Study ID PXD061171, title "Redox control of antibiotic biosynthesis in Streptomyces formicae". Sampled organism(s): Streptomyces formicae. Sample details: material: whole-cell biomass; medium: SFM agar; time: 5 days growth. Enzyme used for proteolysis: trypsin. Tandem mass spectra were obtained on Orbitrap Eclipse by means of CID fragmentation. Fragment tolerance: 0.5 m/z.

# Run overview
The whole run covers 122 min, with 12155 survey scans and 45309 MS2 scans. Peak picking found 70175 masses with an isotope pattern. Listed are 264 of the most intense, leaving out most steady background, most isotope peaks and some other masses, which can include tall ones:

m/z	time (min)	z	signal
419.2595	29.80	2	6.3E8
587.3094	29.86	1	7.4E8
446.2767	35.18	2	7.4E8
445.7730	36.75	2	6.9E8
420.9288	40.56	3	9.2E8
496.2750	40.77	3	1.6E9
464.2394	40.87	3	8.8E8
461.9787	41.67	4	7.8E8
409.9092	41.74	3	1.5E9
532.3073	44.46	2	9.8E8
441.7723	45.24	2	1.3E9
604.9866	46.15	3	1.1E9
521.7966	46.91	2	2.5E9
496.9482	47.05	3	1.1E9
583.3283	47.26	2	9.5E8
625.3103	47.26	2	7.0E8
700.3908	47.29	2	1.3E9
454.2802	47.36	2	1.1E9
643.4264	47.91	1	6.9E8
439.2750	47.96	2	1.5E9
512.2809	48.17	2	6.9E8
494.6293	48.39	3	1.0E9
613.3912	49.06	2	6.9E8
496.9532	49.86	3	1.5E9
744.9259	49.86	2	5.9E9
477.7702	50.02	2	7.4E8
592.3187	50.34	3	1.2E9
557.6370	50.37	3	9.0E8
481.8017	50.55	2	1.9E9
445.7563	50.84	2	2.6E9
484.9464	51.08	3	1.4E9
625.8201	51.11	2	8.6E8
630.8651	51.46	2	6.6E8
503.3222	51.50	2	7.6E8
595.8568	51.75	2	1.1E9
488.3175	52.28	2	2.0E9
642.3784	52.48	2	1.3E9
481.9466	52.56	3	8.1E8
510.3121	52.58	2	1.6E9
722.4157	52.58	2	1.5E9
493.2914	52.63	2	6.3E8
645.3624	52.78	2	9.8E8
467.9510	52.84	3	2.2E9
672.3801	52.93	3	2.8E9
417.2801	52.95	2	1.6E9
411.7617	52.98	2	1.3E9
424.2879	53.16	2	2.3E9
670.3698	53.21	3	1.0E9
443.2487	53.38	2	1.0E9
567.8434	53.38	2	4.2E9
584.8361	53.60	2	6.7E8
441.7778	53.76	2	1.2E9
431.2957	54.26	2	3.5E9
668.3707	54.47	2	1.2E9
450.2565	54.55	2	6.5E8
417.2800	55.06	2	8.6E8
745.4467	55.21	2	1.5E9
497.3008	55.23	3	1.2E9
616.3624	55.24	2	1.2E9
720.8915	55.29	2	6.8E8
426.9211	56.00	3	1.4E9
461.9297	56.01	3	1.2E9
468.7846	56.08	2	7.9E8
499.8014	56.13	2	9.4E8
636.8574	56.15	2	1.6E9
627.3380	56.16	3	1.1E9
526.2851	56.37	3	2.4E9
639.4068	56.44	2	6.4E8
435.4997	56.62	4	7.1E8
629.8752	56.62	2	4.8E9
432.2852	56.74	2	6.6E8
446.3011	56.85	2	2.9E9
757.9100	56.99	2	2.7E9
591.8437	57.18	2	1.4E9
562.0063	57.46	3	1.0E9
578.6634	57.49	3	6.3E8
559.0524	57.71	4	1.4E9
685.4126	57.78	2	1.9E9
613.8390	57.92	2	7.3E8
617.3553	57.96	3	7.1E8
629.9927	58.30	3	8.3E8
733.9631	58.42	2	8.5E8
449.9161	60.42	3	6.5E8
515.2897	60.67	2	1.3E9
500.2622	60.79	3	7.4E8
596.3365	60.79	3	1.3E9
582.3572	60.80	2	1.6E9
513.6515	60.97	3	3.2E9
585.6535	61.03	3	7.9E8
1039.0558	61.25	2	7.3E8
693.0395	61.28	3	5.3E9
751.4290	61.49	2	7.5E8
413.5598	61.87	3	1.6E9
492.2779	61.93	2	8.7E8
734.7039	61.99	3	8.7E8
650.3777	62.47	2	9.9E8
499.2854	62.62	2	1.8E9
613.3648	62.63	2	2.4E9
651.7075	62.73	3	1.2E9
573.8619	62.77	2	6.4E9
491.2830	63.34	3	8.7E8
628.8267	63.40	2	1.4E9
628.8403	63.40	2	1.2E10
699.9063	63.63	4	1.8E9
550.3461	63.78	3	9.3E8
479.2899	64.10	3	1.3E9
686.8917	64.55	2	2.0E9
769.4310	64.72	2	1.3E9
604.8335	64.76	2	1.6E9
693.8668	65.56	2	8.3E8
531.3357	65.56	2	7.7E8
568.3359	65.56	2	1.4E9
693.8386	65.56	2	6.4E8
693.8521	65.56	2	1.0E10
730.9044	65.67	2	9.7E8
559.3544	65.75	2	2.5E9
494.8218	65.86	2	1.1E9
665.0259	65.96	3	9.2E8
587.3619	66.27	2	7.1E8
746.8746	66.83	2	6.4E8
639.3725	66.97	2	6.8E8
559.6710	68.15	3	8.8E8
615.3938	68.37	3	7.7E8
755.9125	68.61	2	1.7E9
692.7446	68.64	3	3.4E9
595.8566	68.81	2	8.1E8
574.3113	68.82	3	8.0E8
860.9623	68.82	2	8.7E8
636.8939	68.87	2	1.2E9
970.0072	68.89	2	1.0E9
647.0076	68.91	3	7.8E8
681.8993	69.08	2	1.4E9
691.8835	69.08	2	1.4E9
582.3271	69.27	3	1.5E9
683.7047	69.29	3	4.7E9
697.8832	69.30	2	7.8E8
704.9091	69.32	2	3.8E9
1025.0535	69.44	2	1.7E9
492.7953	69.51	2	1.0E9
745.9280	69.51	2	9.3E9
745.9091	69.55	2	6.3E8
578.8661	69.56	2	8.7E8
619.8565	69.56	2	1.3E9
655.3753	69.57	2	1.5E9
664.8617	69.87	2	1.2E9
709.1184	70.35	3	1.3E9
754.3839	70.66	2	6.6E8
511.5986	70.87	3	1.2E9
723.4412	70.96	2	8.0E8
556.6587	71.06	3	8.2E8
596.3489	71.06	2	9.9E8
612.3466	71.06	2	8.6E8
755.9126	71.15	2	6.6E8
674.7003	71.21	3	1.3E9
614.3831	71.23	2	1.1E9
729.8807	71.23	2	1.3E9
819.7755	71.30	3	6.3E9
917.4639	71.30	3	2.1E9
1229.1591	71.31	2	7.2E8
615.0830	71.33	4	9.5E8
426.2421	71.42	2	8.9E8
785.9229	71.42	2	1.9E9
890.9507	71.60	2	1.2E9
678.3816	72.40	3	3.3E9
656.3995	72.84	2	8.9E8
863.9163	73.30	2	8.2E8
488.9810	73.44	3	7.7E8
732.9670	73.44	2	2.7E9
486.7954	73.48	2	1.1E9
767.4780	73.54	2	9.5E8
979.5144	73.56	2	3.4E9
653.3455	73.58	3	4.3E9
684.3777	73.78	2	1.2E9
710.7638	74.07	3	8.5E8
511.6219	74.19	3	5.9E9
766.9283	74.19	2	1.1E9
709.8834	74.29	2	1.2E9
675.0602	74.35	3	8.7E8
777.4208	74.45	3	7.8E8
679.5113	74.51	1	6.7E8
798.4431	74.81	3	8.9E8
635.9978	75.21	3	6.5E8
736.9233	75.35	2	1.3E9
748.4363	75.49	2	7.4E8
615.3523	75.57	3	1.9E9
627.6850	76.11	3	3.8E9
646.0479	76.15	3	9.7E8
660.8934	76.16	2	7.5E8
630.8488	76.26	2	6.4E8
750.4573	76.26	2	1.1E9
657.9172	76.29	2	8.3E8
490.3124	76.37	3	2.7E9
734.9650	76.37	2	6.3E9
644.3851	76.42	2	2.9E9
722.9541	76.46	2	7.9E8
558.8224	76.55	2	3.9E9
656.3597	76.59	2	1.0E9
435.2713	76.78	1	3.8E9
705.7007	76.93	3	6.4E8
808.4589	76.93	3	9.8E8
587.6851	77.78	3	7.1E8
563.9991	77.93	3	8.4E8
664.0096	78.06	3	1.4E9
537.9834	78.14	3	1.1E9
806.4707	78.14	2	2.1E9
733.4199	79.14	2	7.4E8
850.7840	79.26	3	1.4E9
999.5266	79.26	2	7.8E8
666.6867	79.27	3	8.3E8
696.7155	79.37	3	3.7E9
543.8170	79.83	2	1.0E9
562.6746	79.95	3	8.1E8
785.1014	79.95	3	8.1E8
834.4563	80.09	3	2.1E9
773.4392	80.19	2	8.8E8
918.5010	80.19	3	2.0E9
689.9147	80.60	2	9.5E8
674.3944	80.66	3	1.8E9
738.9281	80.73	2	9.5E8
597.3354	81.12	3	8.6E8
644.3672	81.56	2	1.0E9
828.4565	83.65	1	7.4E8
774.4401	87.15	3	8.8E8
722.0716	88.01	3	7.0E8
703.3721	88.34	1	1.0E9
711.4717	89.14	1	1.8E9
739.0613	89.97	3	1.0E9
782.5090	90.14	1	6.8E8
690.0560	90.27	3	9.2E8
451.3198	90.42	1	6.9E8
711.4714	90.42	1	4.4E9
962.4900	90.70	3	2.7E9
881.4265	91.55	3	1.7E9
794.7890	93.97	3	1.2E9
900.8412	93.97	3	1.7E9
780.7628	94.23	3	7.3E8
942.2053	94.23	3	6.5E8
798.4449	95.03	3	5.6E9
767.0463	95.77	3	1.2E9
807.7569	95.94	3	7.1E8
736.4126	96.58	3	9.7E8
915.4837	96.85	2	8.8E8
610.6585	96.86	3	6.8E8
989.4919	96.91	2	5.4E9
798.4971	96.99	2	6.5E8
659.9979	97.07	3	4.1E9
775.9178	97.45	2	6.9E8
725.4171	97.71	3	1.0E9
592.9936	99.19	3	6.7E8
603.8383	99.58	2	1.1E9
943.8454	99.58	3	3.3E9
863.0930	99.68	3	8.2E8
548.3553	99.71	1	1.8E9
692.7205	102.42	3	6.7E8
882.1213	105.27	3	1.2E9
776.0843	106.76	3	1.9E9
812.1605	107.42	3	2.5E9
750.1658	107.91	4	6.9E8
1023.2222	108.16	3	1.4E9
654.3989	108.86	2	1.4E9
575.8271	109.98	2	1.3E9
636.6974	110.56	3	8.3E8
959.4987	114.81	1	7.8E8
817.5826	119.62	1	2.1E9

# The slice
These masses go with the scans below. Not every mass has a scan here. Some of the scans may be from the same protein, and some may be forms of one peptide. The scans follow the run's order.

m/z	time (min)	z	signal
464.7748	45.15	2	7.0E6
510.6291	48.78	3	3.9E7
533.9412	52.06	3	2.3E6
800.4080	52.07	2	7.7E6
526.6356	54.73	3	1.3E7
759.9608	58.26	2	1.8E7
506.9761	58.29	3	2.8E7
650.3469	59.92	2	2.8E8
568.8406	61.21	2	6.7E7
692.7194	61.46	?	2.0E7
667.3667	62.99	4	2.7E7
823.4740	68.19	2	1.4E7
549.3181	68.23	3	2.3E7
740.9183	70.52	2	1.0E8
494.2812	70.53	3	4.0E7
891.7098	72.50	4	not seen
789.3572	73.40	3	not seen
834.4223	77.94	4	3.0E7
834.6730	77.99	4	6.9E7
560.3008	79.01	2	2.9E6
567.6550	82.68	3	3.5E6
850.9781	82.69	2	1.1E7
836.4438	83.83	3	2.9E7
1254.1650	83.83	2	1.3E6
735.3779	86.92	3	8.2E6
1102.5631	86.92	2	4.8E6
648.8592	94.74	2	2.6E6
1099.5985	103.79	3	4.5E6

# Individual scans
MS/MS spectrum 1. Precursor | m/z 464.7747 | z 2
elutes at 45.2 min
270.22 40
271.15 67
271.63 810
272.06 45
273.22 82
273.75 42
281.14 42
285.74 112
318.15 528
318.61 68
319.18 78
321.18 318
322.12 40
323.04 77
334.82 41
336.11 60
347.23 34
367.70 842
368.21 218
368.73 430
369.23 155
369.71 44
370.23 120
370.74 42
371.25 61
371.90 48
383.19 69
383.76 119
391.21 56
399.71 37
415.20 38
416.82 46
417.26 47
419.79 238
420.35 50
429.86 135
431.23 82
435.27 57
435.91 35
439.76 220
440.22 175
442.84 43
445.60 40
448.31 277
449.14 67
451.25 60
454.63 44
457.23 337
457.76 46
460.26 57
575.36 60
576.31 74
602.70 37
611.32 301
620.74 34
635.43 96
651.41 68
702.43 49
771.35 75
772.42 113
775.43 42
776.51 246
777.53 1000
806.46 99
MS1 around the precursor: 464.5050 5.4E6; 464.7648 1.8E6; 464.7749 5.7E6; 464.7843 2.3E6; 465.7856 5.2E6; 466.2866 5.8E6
Best hit: none found

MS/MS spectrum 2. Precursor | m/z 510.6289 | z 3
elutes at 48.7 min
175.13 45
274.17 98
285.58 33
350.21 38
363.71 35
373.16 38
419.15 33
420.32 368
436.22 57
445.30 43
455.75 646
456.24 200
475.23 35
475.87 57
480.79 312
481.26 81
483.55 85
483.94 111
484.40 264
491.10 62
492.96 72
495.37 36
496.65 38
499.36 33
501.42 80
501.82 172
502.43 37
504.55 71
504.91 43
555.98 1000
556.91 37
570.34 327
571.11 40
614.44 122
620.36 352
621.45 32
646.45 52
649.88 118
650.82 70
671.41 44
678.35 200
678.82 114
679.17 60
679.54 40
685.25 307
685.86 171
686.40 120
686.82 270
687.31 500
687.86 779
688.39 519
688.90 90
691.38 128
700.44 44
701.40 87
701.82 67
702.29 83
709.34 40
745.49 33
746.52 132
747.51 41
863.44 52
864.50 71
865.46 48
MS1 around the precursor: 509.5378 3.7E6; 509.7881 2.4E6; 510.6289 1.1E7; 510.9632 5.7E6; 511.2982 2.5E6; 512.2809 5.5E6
Best hit: [TMTpro]-DAEALRPAVAGR
Confidence: 99%
Lower-ranked matches: n/a
Source protein: Flavin reductase (KY5_4774c, A0A291QDU5)
What each peak is:
  555.98 y11++
  455.75 y9++
  420.32 b1+ or y8++
  620.36 b3+
  570.34 y6+
  480.79 b6++
  678.35 b11++
  691.38 b4+
  614.44 b9++
  649.88 b10++
  175.13 y1+
  363.71 y7++
  621.45 b3+ isotope

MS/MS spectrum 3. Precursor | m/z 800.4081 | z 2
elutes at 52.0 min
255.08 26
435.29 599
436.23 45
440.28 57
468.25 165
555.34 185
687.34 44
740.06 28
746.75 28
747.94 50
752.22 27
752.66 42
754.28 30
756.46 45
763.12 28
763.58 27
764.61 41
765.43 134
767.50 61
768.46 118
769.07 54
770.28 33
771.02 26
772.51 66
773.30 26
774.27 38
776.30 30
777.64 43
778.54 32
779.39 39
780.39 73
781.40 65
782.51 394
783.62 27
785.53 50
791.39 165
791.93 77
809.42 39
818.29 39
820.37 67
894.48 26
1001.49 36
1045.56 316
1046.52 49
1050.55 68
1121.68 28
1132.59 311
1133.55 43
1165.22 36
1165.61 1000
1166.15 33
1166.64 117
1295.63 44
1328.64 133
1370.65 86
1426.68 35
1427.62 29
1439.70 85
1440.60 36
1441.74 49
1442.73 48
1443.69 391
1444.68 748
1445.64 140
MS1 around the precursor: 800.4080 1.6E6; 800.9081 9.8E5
Best hit: [TMTpro]-YSPQGGGVDYPR
Confidence: 99%
Lower-ranked matches: n/a
Source protein: Cytochrome (KY5_7053c, A0A291QK38)
What each peak is:
  1165.61 b9+
  435.29 y3+
  1045.56 y10+
  1132.59 y11+
  555.34 b2+
  468.25 b1+
  791.39 precursor-H2O++
  1328.64 b10+
  780.39 b4+
  1050.55 b8+
  440.28 a1+
  1046.52 y10+ isotope
  436.23 y3+ isotope
  1133.55 y11+ isotope
  809.42 a5+
  894.48 b6+
  255.08 y2-NH3+

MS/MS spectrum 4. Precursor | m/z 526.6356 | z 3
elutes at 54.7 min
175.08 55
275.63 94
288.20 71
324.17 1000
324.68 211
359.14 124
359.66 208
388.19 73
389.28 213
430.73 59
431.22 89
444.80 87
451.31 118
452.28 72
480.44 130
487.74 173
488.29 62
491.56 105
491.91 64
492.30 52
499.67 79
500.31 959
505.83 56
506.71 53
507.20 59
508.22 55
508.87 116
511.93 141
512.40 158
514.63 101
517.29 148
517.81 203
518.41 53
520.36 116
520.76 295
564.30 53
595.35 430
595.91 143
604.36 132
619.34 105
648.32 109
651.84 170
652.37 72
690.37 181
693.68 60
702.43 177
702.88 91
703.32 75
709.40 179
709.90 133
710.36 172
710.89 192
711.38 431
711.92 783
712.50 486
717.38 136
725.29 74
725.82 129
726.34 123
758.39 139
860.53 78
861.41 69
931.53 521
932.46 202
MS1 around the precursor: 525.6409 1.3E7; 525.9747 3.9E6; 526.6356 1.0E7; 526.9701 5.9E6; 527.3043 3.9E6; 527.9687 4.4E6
Best hit: [TMTpro]-RADAGIATELTR
Confidence: 99%
Lower-ranked matches: n/a
Source protein: Flavin reductase (KY5_4774c, A0A291QDU5)
What each peak is:
  324.17 b3++
  500.31 y4-H2O+
  931.53 y9+
  595.35 b9++
  520.76 precursor-H2O+++
  389.28 y3+
  359.66 b4++
  932.46 y9+ isotope
  690.37 y6+
  702.43 b11++
  651.84 b10++
  758.39 b5-NH3+
  480.44 b7++
  619.34 y5+
  431.22 y8++
  444.80 b6++
  860.53 y8+
  388.19 b5++
  175.08 y1+

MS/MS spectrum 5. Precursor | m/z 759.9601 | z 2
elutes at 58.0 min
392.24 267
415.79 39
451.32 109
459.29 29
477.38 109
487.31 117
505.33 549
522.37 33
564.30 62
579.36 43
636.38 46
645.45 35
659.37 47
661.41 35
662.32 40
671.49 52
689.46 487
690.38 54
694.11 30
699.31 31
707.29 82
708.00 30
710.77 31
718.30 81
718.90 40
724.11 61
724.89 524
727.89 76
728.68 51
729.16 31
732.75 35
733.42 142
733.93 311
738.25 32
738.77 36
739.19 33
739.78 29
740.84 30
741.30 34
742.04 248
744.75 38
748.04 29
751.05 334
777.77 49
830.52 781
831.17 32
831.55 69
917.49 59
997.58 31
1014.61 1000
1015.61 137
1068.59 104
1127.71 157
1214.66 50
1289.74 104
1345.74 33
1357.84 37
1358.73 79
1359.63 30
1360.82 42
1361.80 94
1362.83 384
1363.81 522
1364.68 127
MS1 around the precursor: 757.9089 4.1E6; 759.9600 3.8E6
Best hit: [TMTpro]-SLPSPPGGAK[TMTpro]
Confidence: 99%
Lower-ranked matches: n/a
Source protein: Cytochrome (KY5_7053c, A0A291QK38)
What each peak is:
  1014.61 y8+
  830.52 y6+
  505.33 b2+
  689.46 b4+
  751.05 precursor-H2O++
  392.24 b1+
  1127.71 y9+
  733.42 y5+
  1015.61 y8+ isotope
  487.31 b2-H2O+
  451.32 y1+
  477.38 a2+
  1068.59 b9+
  564.30 y9++
  917.49 y7+
  690.38 b4+ isotope
  671.49 b4-H2O+
  636.38 y4+
  579.36 y3+
  415.79 y6++
  661.41 a4+
  522.37 y2+
  459.29 y7++

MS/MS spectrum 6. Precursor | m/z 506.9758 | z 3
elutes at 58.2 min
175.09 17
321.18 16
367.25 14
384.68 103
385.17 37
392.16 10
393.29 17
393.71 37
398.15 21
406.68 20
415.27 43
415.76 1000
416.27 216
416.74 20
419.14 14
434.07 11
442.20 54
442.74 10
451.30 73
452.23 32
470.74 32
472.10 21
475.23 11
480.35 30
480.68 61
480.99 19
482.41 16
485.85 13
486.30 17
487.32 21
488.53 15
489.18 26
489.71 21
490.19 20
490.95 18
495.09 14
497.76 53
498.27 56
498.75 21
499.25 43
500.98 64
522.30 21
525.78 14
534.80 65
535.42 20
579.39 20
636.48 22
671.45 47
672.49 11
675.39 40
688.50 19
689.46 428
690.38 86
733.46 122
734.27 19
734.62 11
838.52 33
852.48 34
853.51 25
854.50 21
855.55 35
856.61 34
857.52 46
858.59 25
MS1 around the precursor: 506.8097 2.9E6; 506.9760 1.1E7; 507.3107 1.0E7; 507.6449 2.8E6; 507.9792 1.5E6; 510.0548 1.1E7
Same neutral mass as scan 5, at another charge and at about the same time. The peaks in common include scan 5's b4+, y1+, y2+, y3+, y4+, y5+ and y6++.
Best hit: [TMTpro]-SLPSPPGGAK[TMTpro]
Confidence: 99%
Lower-ranked matches: n/a
Source protein: Cytochrome (KY5_7053c, A0A291QK38)
What each peak is:
  415.76 y6++
  689.46 b4+
  733.46 y5+
  384.68 b5-H2O++
  690.38 b4+ isotope
  451.30 y1+
  671.45 b4-H2O+
  636.48 y4+
  487.32 b2-H2O+
  522.30 y2+
  579.39 y3+
  734.27 y5+ isotope
  672.49 b4-H2O+ isotope

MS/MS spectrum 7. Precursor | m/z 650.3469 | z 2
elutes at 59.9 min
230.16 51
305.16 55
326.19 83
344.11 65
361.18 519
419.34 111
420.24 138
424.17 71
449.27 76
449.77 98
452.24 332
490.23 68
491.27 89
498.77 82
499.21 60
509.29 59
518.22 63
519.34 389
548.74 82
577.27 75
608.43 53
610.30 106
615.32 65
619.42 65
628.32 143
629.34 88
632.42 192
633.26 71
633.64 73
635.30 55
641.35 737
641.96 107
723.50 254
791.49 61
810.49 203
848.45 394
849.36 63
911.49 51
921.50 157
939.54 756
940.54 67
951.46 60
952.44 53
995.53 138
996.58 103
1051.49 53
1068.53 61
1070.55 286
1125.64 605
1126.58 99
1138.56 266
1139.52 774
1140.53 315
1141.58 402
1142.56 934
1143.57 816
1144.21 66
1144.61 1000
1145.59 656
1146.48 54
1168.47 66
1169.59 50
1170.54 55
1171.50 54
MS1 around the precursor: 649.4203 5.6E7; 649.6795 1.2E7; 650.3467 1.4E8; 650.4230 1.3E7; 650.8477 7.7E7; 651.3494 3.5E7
Best hit: [TMTpro]-FGTLSEGER
Confidence: 99%
Lower-ranked matches: n/a
Source protein: Putative CONSERVED ATP-BINDING PROTEIN ABC TRANSPORTER (KY5_1701c, A0A291Q4U2)
What each peak is:
  939.54 b6+
  641.35 precursor-H2O++
  1125.64 b8+
  361.18 y3+
  848.45 y8+
  452.24 b1+
  723.50 b4+
  810.49 b5+
  921.50 b6-H2O+
  610.30 b3+
  996.58 b7+
  1126.58 b8+ isotope
  491.27 b2-H2O+
  577.27 y5+
  490.23 y4+
  940.54 b6+ isotope
  344.11 y3-NH3+
  849.36 y8+ isotope
  791.49 y7+
  509.29 b2+

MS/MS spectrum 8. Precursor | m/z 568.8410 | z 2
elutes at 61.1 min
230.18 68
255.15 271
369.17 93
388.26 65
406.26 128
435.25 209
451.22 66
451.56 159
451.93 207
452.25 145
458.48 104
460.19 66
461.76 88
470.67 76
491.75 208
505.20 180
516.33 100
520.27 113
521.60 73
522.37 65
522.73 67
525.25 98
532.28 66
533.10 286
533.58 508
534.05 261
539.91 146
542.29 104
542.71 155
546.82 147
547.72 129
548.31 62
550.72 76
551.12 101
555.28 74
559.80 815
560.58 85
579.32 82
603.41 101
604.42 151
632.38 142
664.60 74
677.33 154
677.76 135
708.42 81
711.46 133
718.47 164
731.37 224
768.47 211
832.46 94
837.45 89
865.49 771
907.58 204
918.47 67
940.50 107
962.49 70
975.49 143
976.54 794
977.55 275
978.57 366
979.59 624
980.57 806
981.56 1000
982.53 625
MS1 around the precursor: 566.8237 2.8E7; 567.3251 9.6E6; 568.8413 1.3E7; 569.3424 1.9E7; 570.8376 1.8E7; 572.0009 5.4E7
Best hit: [TMTpro]-TVVGGFPR
Confidence: 99%
Lower-ranked matches: n/a
Source protein: Flavin reductase (KY5_4774c, A0A291QDU5)
What each peak is:
  559.80 precursor-H2O++
  865.49 b6+
  255.15 y2-NH3+
  731.37 y7+
  505.20 b2+
  718.47 b5+
  604.42 b3+
  632.38 y6+
  406.26 b1+
  837.45 a6+
  962.49 b7+

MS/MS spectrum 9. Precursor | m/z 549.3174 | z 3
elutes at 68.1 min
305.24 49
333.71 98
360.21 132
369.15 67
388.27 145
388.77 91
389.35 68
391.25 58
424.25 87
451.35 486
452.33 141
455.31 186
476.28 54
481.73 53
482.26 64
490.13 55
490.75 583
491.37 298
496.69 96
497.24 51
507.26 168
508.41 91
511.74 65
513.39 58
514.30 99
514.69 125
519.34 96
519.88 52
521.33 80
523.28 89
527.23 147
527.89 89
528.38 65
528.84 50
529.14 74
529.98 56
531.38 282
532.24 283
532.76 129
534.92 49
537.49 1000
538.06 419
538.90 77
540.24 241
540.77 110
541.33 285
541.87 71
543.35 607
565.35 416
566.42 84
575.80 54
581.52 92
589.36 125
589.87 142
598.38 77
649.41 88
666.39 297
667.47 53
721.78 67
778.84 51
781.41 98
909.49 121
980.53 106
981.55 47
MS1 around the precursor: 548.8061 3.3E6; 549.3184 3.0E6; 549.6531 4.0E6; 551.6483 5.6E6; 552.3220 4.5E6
Best hit: [TMTpro]-FTLDQATNK[TMTpro]
Confidence: 99%
Lower-ranked matches: n/a
Source protein: Cytochrome (KY5_7053c, A0A291QK38)
What each peak is:
  543.35 precursor-H2O+++
  490.75 y6++ or b6++
  451.35 y1+
  565.35 y2+
  666.39 y3+ or b3+
  541.33 b7++
  532.24 b7-H2O++
  455.31 b5++
  909.49 b5+
  980.53 y6+ or b6+
  781.41 b4+
  333.71 y3++ or b3++
  649.41 y3-NH3+ or b3-NH3+
  424.25 a1+ or y5-H2O++
  566.42 y2+ isotope
  369.15 y4++
  391.25 b4++

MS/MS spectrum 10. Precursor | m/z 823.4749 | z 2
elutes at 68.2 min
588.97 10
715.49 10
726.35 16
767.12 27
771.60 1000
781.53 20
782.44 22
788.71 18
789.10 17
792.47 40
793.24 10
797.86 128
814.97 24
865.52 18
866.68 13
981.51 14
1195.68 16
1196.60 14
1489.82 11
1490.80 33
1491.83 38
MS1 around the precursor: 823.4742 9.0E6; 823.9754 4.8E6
Best hit: [TMTpro]-FTLDQATNK[TMTpro]
Confidence: 90%
Lower-ranked matches: n/a
Source protein: Cytochrome (KY5_7053c, A0A291QK38)
What each peak is:
  781.53 b4+
  1195.68 b8+
  1196.60 b8+ isotope

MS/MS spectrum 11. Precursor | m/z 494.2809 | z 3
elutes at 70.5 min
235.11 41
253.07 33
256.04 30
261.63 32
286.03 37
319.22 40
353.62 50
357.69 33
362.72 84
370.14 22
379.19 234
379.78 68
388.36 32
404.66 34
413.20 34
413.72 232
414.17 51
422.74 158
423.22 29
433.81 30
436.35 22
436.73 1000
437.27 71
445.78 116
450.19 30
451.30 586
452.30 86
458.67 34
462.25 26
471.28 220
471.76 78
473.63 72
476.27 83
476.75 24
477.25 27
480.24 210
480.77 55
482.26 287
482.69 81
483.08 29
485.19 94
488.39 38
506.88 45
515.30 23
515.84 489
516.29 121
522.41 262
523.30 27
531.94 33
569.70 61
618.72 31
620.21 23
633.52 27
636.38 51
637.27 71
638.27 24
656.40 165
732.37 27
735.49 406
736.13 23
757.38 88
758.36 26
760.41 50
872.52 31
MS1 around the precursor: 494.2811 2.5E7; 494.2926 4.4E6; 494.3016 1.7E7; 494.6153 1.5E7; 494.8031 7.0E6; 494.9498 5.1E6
Best hit: [TMTpro]-GFFTSDAK[TMTpro]
Confidence: 98%
Lower-ranked matches: n/a
Source protein: Cytochrome (KY5_7053c, A0A291QK38)
What each peak is:
  451.30 y1+
  515.84 b7++
  522.41 y2+
  379.19 b4++
  471.28 b6-H2O++
  480.24 b6++
  656.40 b3+
  422.74 b5++
  757.38 b4+
  452.30 y1+ isotope
  362.72 y4++
  413.20 y5++
  523.30 y2+ isotope
  758.36 b4+ isotope

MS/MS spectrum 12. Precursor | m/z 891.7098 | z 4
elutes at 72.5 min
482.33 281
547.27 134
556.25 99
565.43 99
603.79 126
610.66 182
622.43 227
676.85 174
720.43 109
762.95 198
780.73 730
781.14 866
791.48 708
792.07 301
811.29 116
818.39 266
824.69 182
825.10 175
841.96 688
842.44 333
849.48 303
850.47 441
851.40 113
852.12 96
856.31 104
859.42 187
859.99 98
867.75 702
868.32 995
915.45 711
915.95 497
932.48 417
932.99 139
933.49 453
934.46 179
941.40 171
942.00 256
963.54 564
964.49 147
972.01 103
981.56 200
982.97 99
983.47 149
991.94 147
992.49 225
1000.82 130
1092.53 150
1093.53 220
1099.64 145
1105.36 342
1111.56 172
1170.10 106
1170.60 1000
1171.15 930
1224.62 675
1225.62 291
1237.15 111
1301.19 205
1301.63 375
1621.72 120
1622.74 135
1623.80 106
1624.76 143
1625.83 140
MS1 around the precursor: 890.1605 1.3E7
Best hit: IHPEPDGTYTLPEGNLFTGK[TMTpro]EPDEGGGK[TMTpro]
Confidence: 90%
Lower-ranked matches: n/a
Source protein: Cytochrome (KY5_7053c, A0A291QK38)
What each peak is:
  1170.60 y17++
  868.32 b16++
  781.14 y17+++
  915.45 y12++
  791.48 y10++
  841.96 y11++
  1224.62 b11+
  963.54 y7+
  1301.63 b21++
  1105.36 y26+++
  1225.62 b11+ isotope
  482.33 y7++
  622.43 y4+
  1093.53 b10-H2O+
  762.95 y9++
  825.10 b20+++
  1111.56 b10+
  941.40 b17++
  1092.53 y8+
  964.49 y7+ isotope
  1622.74 b15+ isotope
  1000.82 b25+++
  1621.72 b15+
  811.29 b15++
  982.97 b18-H2O++
  565.43 y3+
  556.25 b10++ or b5-H2O+

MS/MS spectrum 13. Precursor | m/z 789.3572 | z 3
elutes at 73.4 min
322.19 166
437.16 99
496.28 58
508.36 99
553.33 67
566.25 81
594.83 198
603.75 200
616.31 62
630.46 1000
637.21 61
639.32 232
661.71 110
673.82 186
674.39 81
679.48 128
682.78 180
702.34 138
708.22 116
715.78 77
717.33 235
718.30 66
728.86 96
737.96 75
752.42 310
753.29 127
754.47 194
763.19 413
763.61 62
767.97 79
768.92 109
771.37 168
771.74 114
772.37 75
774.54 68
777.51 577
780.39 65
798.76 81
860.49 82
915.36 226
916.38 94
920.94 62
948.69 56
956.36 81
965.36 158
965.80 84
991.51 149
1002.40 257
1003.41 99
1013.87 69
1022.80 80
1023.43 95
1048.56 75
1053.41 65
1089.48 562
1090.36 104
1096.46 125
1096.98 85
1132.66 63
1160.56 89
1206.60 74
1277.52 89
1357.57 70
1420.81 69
Best hit: [TMTpro]-SFYTGMGGTASSYDEADFR
Confidence: 99%
Lower-ranked matches: n/a
Source protein: Cytochrome (KY5_7053c, A0A291QK38)
What each peak is:
  630.46 b10-H2O++
  1089.48 y9+
  752.42 y6+
  1002.40 y8+
  717.33 b12-H2O++
  639.32 b10++
  915.36 y7+
  603.75 b9++
  594.83 b9-H2O++
  673.82 b11-H2O++
  682.78 b11++
  322.19 y2+
  965.36 b16++
  991.51 b6+
  702.34 b3+
  679.48 y13-H2O++
  753.29 y6+ isotope
  1096.46 b18++
  1090.36 y9+ isotope
  508.36 y4+
  1003.41 y8+ isotope
  437.16 y3+
  1023.43 b17++
  916.38 y7+ isotope
  1160.56 y10+
  1277.52 b10+
  860.49 b5+
  674.39 a3+
  1048.56 b7+
  1206.60 b9+
  1357.57 y13-H2O+
  1013.87 b17-H2O++
  553.33 b8++
  920.94 b15-H2O++
  637.21 y5+
  496.28 b6++

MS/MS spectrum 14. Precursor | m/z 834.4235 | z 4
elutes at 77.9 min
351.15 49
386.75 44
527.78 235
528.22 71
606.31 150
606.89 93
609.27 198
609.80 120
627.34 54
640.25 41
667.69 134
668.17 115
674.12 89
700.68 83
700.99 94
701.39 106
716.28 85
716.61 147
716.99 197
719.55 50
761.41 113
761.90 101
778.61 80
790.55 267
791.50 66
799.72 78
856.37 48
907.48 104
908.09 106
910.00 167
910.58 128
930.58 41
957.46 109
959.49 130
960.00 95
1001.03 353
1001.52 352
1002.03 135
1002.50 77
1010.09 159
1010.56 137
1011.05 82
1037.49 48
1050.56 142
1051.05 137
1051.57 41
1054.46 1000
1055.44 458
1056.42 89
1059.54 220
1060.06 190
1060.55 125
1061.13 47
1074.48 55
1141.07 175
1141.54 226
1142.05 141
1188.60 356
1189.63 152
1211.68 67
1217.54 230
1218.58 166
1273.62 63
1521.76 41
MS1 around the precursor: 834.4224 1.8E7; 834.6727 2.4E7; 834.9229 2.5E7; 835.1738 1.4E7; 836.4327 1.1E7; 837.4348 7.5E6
Best hit: [TMTpro]-VEVSAPDADPHVPSLVTVYPTNDWHER
Confidence: 99%
Lower-ranked matches: n/a
Source protein: NADH-quinone oxidoreductase subunit C (nuoC, A0A291QE00)
What each peak is:
  1054.46 y8+
  1055.44 y8+ isotope
  1188.60 b9+
  1001.03 b17-H2O++
  790.55 b5+
  527.78 y8++
  1217.54 y9+
  1141.54 b19++
  1059.54 b18++
  609.27 y4-H2O+ or y9++
  910.00 b15++
  1218.58 y9+ isotope
  1010.09 b17++
  716.61 y18+++
  1050.56 b18-H2O++
  959.49 b16++
  761.41 b12++
  957.46 y7+
  701.39 b4-H2O+
  907.48 y15++
  778.61 y20+++
  791.50 b5+ isotope
  1074.48 y18++
  627.34 y4+
  719.55 b4+
  856.37 y6+
  1037.49 y8-NH3+
  1521.76 b12+

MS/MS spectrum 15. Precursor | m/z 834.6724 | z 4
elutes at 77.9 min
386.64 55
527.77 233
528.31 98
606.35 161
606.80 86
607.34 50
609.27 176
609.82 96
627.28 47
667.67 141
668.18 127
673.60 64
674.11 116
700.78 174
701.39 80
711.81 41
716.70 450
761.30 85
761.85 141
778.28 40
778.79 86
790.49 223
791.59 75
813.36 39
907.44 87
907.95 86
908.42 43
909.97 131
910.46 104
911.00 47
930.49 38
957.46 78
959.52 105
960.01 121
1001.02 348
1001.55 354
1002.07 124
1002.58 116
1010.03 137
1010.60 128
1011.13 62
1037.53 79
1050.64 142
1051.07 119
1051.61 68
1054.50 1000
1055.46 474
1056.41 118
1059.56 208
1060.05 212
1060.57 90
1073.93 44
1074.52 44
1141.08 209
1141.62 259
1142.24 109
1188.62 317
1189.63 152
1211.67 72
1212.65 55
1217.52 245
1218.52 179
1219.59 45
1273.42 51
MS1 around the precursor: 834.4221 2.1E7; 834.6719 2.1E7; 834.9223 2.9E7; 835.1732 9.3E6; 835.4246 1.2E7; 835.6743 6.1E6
Best hit: [TMTpro]-VEVSAPDADPHVPSLVTVYPTNDWHER picked at isotope +1
Confidence: 98%
Lower-ranked matches: n/a
Source protein: NADH-quinone oxidoreductase subunit C (nuoC, A0A291QE00)
What each peak is:
  1054.50 y8+
  1055.46 y8+ isotope
  716.70 y18+++
  1001.02 b17-H2O++
  1188.62 b9+
  1217.52 y9+
  527.77 y8++
  790.49 b5+
  1060.05 b18++
  1141.08 b19++
  1218.52 y9+ isotope
  609.27 y4-H2O+ or y9++
  1050.64 b18-H2O++
  1010.03 b17++
  909.97 b15++
  960.01 b16++
  907.44 y15++
  778.79 y20+++
  701.39 b4-H2O+
  1037.53 y8-NH3+
  957.46 y7+
  791.59 b5+ isotope
  1273.42 y22++
  627.28 y4+
  711.81 b11++

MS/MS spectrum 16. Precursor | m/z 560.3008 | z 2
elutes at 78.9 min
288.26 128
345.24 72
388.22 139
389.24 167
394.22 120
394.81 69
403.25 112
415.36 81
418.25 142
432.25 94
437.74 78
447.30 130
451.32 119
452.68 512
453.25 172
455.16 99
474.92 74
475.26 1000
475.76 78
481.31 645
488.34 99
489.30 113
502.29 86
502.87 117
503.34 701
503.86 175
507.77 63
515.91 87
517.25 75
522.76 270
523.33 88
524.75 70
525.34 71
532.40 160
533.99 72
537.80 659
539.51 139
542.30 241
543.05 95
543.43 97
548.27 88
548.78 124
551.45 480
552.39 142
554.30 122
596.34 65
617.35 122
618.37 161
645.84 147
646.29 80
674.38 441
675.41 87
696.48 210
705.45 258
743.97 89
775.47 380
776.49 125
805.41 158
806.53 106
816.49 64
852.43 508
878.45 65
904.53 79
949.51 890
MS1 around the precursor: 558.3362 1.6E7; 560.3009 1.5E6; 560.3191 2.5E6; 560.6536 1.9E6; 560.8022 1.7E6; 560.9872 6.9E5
Best hit: unknown

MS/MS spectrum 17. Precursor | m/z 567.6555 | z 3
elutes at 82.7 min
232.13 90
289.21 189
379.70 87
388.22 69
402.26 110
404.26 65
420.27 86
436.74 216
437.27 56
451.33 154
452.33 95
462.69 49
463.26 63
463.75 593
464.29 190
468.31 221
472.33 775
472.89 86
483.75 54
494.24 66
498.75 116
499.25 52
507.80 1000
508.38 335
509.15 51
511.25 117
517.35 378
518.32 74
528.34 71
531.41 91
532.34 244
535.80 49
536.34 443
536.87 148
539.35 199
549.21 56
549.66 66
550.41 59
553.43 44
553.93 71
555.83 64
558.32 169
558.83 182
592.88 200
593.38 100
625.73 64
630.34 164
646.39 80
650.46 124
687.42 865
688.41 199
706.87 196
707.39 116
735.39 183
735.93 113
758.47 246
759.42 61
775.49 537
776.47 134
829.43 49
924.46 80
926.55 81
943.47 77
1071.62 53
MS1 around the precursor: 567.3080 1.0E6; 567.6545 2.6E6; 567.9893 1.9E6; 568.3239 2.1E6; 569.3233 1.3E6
Best hit: [TMTpro]-LLDEPAAGLDLGGR
Confidence: 99%
Lower-ranked matches: n/a
Source protein: Putative CONSERVED ATP-BINDING PROTEIN ABC TRANSPORTER (KY5_1701c, A0A291Q4U2)
What each peak is:
  507.80 b7++
  687.42 y7+
  472.33 b6++
  463.75 y10++
  775.49 b4+
  536.34 b8++
  517.35 y5+
  758.47 y8+
  592.88 b9++
  688.41 y7+ isotope
  706.87 b11++
  289.21 y3+
  735.39 b12++
  630.34 y6+
  776.47 b4+ isotope
  650.46 b10++
  402.26 y4+
  531.41 b2+
  232.13 y2+
  379.70 y8++
  926.55 y10+
  646.39 b3+
  943.47 b6+
  518.32 y5+ isotope
  528.34 y11++
  759.42 y8+ isotope
  1071.62 b8+
  499.25 y5-H2O+
  829.43 y9+

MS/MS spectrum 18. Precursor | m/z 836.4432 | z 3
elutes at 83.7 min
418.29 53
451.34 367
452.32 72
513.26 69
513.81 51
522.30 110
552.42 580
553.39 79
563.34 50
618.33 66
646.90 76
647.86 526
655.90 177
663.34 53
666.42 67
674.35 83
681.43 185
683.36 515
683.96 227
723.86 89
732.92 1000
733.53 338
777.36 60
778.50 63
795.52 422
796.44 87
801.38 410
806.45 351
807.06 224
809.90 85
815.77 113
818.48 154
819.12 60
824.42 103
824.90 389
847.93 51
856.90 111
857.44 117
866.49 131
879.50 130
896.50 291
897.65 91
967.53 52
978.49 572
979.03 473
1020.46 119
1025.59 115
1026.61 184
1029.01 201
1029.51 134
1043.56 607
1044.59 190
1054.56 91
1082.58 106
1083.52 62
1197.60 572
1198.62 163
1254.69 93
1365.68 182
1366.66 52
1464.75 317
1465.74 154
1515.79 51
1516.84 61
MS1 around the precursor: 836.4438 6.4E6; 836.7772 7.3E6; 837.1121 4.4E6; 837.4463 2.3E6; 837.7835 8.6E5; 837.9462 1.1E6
Best hit: [TMTpro]-FTIEATDDPAVFTNETK[TMTpro]
Confidence: 99%
Lower-ranked matches: n/a
Source protein: Cytochrome (KY5_7053c, A0A291QK38)
What each peak is:
  732.92 b11++
  1043.56 y6+
  552.42 y2+
  978.49 b15++ or y15++
  1197.60 b8+
  647.86 b9++
  683.36 b10++
  795.52 y4+ or b4+
  451.34 y1+
  806.45 b12++
  1464.75 b11+
  896.50 y5+
  1029.01 b16++ or y16++
  1044.59 y6+ isotope
  681.43 y3+
  1026.61 y6-NH3+
  1365.68 b10+
  655.90 y9++
  1198.62 b8+ isotope
  1465.74 b11+ isotope
  866.49 b5+
  879.50 y5-NH3+
  1025.59 y6-H2O+
  856.90 y13++ or b13++
  522.30 y6++
  1082.58 b7+
  897.65 y5+ isotope
  1054.56 a7+
  723.86 b11-H2O++
  674.35 b10-H2O++
  553.39 b2+
  646.90 y9-H2O++
  452.32 b1+
  666.42 b3+
  1083.52 b7+ isotope
  663.34 y3-H2O+
  967.53 b6+
  1366.66 b10+ isotope

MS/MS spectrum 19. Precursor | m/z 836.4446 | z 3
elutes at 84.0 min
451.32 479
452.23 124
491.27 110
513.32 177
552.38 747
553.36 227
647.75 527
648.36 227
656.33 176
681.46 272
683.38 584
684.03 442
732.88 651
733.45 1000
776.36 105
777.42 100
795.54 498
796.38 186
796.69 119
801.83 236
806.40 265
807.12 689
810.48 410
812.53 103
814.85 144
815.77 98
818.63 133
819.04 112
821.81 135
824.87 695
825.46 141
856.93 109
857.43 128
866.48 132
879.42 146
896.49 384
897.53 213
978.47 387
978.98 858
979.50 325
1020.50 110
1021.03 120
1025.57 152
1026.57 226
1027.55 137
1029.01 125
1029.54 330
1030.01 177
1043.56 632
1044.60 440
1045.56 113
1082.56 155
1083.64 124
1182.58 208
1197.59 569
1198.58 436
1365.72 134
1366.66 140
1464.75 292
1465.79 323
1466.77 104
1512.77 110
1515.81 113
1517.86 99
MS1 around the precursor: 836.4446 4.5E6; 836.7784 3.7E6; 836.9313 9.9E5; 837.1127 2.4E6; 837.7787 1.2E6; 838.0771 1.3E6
Same precursor as scan 18 and at about the same time. Recurring here: scan 18's b11++, b12++, y1+, y2+, y3+, y5+, y6+ and y9++.
Best hit: [TMTpro]-FTIEATDDPAVFTNETK[TMTpro]
Confidence: 99%
Lower-ranked matches: n/a
Source protein: Cytochrome (KY5_7053c, A0A291QK38)
What each peak is:
  978.98 b15++
  552.38 y2+
  732.88 b11++
  1043.56 y6+
  683.38 b10++
  1197.59 b8+
  647.75 b9++
  795.54 y4+ or b4+
  451.32 y1+
  1044.60 y6+ isotope
  1198.58 b8+ isotope
  896.49 y5+
  1465.79 b11+ isotope
  1464.75 b11+
  681.46 y3+
  806.40 b12++
  1026.57 y6-NH3+
  897.53 y5+ isotope
  656.33 y9++
  1082.56 b7+
  1025.57 y6-H2O+
  1366.66 b10+ isotope
  1027.55 y6-NH3+ isotope
  821.81 y12++
  1365.72 b10+
  866.48 b5+
  1029.01 b16++ or y16++
  1083.64 b7+ isotope
  856.93 y13++ or b13++
  812.53 y12-H2O++

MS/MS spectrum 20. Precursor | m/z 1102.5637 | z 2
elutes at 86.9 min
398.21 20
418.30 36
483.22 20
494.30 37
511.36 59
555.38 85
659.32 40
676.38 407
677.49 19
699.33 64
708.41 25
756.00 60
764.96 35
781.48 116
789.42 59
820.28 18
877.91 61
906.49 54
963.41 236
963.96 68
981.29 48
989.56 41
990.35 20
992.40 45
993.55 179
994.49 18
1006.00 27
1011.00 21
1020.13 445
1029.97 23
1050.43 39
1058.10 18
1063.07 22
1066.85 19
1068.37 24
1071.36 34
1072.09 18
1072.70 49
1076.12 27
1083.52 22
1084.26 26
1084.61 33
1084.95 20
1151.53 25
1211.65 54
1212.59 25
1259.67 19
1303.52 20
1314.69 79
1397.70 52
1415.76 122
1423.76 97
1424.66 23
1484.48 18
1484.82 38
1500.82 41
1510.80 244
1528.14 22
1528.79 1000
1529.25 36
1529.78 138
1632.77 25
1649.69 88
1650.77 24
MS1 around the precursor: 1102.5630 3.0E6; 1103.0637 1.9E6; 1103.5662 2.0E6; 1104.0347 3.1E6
Best hit: [TMTpro]-IHPEPDGTYTLPEGNLF
Confidence: 99%
Lower-ranked matches: n/a
Source protein: Cytochrome (KY5_7053c, A0A291QK38)
What each peak is:
  1528.79 b11+
  1020.13 b16++
  676.38 y6+
  1510.80 b11-H2O+
  963.41 b15++
  993.55 b6+
  1415.76 b10+
  781.48 b4+
  1423.76 y13+
  1649.69 y15+
  555.38 b2+
  1314.69 b9+
  789.42 y7+
  1211.65 y11+
  906.49 b14++
  1397.70 b10-H2O+
  1500.82 a11+
  659.32 y6-NH3+
  1050.43 b7+
  418.30 b1+
  764.96 b11++
  1212.59 y11+ isotope
  708.41 b10++
  1151.53 b8+
  1632.77 y15-NH3+
  1650.77 y15+ isotope
  1424.66 y13+ isotope
  677.49 y6+ isotope
  994.49 b6+ isotope

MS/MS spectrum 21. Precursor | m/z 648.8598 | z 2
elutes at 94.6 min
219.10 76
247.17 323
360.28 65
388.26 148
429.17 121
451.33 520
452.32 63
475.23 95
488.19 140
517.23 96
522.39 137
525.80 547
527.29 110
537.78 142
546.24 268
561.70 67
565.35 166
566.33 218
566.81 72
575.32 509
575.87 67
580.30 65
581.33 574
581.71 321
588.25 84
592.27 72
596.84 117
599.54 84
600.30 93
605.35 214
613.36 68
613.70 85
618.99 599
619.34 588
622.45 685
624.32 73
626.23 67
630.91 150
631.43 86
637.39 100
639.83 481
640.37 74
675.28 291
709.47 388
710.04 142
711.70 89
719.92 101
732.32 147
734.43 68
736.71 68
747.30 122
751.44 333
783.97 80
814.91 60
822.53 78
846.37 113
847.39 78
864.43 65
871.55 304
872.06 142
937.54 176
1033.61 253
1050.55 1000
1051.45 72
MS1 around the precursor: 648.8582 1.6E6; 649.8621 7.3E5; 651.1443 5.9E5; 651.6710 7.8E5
Best hit: [TMTpro]-GLFEIEER
Confidence: 90%
Lower-ranked matches: n/a
Source protein: Phosphopantetheine adenylyltransferase (coaD, A0A291QGW8)
What each peak is:
  622.45 b3+
  639.83 precursor-H2O++
  751.44 b4+
  675.28 y5+
  546.24 y4+
  846.37 b5-H2O+
  475.23 b2+
  822.53 y6+
  847.39 b5-H2O+ isotope
  734.43 b4-NH3+
  864.43 b5+

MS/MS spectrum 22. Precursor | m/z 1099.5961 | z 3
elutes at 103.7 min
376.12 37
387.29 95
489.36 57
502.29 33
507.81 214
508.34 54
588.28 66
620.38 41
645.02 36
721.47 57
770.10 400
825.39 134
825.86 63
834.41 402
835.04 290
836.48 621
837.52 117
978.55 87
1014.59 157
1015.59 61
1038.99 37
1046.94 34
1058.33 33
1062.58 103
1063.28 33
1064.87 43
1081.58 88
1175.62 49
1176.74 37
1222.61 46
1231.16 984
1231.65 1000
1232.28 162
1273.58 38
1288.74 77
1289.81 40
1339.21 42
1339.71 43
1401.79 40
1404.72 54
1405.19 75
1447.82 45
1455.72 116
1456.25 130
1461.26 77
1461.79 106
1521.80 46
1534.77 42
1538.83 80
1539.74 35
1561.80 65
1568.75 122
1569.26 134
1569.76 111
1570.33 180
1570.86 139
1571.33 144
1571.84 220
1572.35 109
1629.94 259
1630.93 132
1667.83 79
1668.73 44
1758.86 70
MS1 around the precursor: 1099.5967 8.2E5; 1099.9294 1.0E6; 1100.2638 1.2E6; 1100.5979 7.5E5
Best hit: [TMTpro]-ALMTDPELLLLDEPAAGLDLGGREDLVR
Confidence: 99%
Lower-ranked matches: n/a
Source protein: Putative CONSERVED ATP-BINDING PROTEIN ABC TRANSPORTER (KY5_1701c, A0A291Q4U2)
What each peak is:
  1231.65 y23++
  836.48 b5+
  834.41 y16++
  770.10 y15++
  1629.94 b12+
  507.81 y9++ or y15-H2O+++
  1014.59 y9+
  825.39 y16-H2O++
  1630.93 b12+ isotope
  1456.25 b25++
  837.52 b5+ isotope
  1062.58 b7+
  387.29 y3+
  1538.83 y15+
  1667.83 y16+
  1461.26 y27++
  1758.86 b13+
  1561.80 b27++
  1015.59 y9+ isotope
  489.36 b2+
  1404.72 y26++
  1175.62 b8+
  1521.80 y15-NH3+
  1668.73 y16+ isotope
  1339.21 y25++
  620.38 b3+
  1401.79 b10+
  376.12 b1+
  1176.74 b8+ isotope
  1539.74 y15+ isotope
  502.29 y4+

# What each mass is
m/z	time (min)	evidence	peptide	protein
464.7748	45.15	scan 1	no label	-
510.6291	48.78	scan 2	[TMTpro]-DAEALRPAVAGR	Flavin reductase (A0A291QDU5)
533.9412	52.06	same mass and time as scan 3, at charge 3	[TMTpro]-YSPQGGGVDYPR	Cytochrome (A0A291QK38)
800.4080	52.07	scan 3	[TMTpro]-YSPQGGGVDYPR	Cytochrome (A0A291QK38)
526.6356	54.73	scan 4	[TMTpro]-RADAGIATELTR	Flavin reductase (A0A291QDU5)
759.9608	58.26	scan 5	[TMTpro]-SLPSPPGGAK[TMTpro]	Cytochrome (A0A291QK38)
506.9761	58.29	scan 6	[TMTpro]-SLPSPPGGAK[TMTpro]	Cytochrome (A0A291QK38)
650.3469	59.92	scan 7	[TMTpro]-FGTLSEGER	Putative CONSERVED ATP-BINDING PROTEIN ABC TRANSPORTER (A0A291Q4U2)
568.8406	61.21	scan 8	[TMTpro]-TVVGGFPR	Flavin reductase (A0A291QDU5)
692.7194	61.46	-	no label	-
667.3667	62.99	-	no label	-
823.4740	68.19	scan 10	[TMTpro]-FTLDQATNK[TMTpro]	Cytochrome (A0A291QK38)
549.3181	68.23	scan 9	[TMTpro]-FTLDQATNK[TMTpro]	Cytochrome (A0A291QK38)
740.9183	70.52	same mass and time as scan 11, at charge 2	[TMTpro]-GFFTSDAK[TMTpro]	Cytochrome (A0A291QK38)
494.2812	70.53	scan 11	[TMTpro]-GFFTSDAK[TMTpro]	Cytochrome (A0A291QK38)
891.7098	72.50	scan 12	IHPEPDGTYTLPEGNLFTGK[TMTpro]EPDEGGGK[TMTpro]	Cytochrome (A0A291QK38)
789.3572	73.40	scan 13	[TMTpro]-SFYTGMGGTASSYDEADFR	Cytochrome (A0A291QK38)
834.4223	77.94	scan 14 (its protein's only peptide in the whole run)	[TMTpro]-VEVSAPDADPHVPSLVTVYPTNDWHER	nuoC (rests on one peptide)
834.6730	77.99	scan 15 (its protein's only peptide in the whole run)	[TMTpro]-VEVSAPDADPHVPSLVTVYPTNDWHER picked at isotope +1	nuoC (rests on one peptide)
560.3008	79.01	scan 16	no label	-
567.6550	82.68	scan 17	[TMTpro]-LLDEPAAGLDLGGR	Putative CONSERVED ATP-BINDING PROTEIN ABC TRANSPORTER (A0A291Q4U2)
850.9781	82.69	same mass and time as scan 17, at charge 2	[TMTpro]-LLDEPAAGLDLGGR	Putative CONSERVED ATP-BINDING PROTEIN ABC TRANSPORTER (A0A291Q4U2)
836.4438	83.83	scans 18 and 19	[TMTpro]-FTIEATDDPAVFTNETK[TMTpro]	Cytochrome (A0A291QK38)
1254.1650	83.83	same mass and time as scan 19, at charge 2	[TMTpro]-FTIEATDDPAVFTNETK[TMTpro]	Cytochrome (A0A291QK38)
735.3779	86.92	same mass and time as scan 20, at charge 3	[TMTpro]-IHPEPDGTYTLPEGNLF	Cytochrome (A0A291QK38)
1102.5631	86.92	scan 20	[TMTpro]-IHPEPDGTYTLPEGNLF	Cytochrome (A0A291QK38)
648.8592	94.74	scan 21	[TMTpro]-GLFEIEER	coaD
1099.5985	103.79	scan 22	[TMTpro]-ALMTDPELLLLDEPAAGLDLGGREDLVR	Putative CONSERVED ATP-BINDING PROTEIN ABC TRANSPORTER (A0A291Q4U2)

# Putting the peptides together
- Scans 2, 4 and 8: 3 peptides of Flavin reductase (KY5_4774c, A0A291QDU5). These scans cover residues 53-64, 76-87 and 171-178 of its 210 residues.
- Scans 3, 5, 6, 9, 10, 11, 12, 13, 18, 19 and 20: 8 peptides of Cytochrome (KY5_7053c, A0A291QK38). These scans cover residues 2-11, 50-66, 207-225, 386-394, 478-505, 618-629 and 749-756 of its 781 residues.
- Scans 7, 17 and 22: 3 peptides of Putative CONSERVED ATP-BINDING PROTEIN ABC TRANSPORTER (KY5_1701c, A0A291Q4U2). These scans cover residues 149-157 and 165-192 of its 271 residues.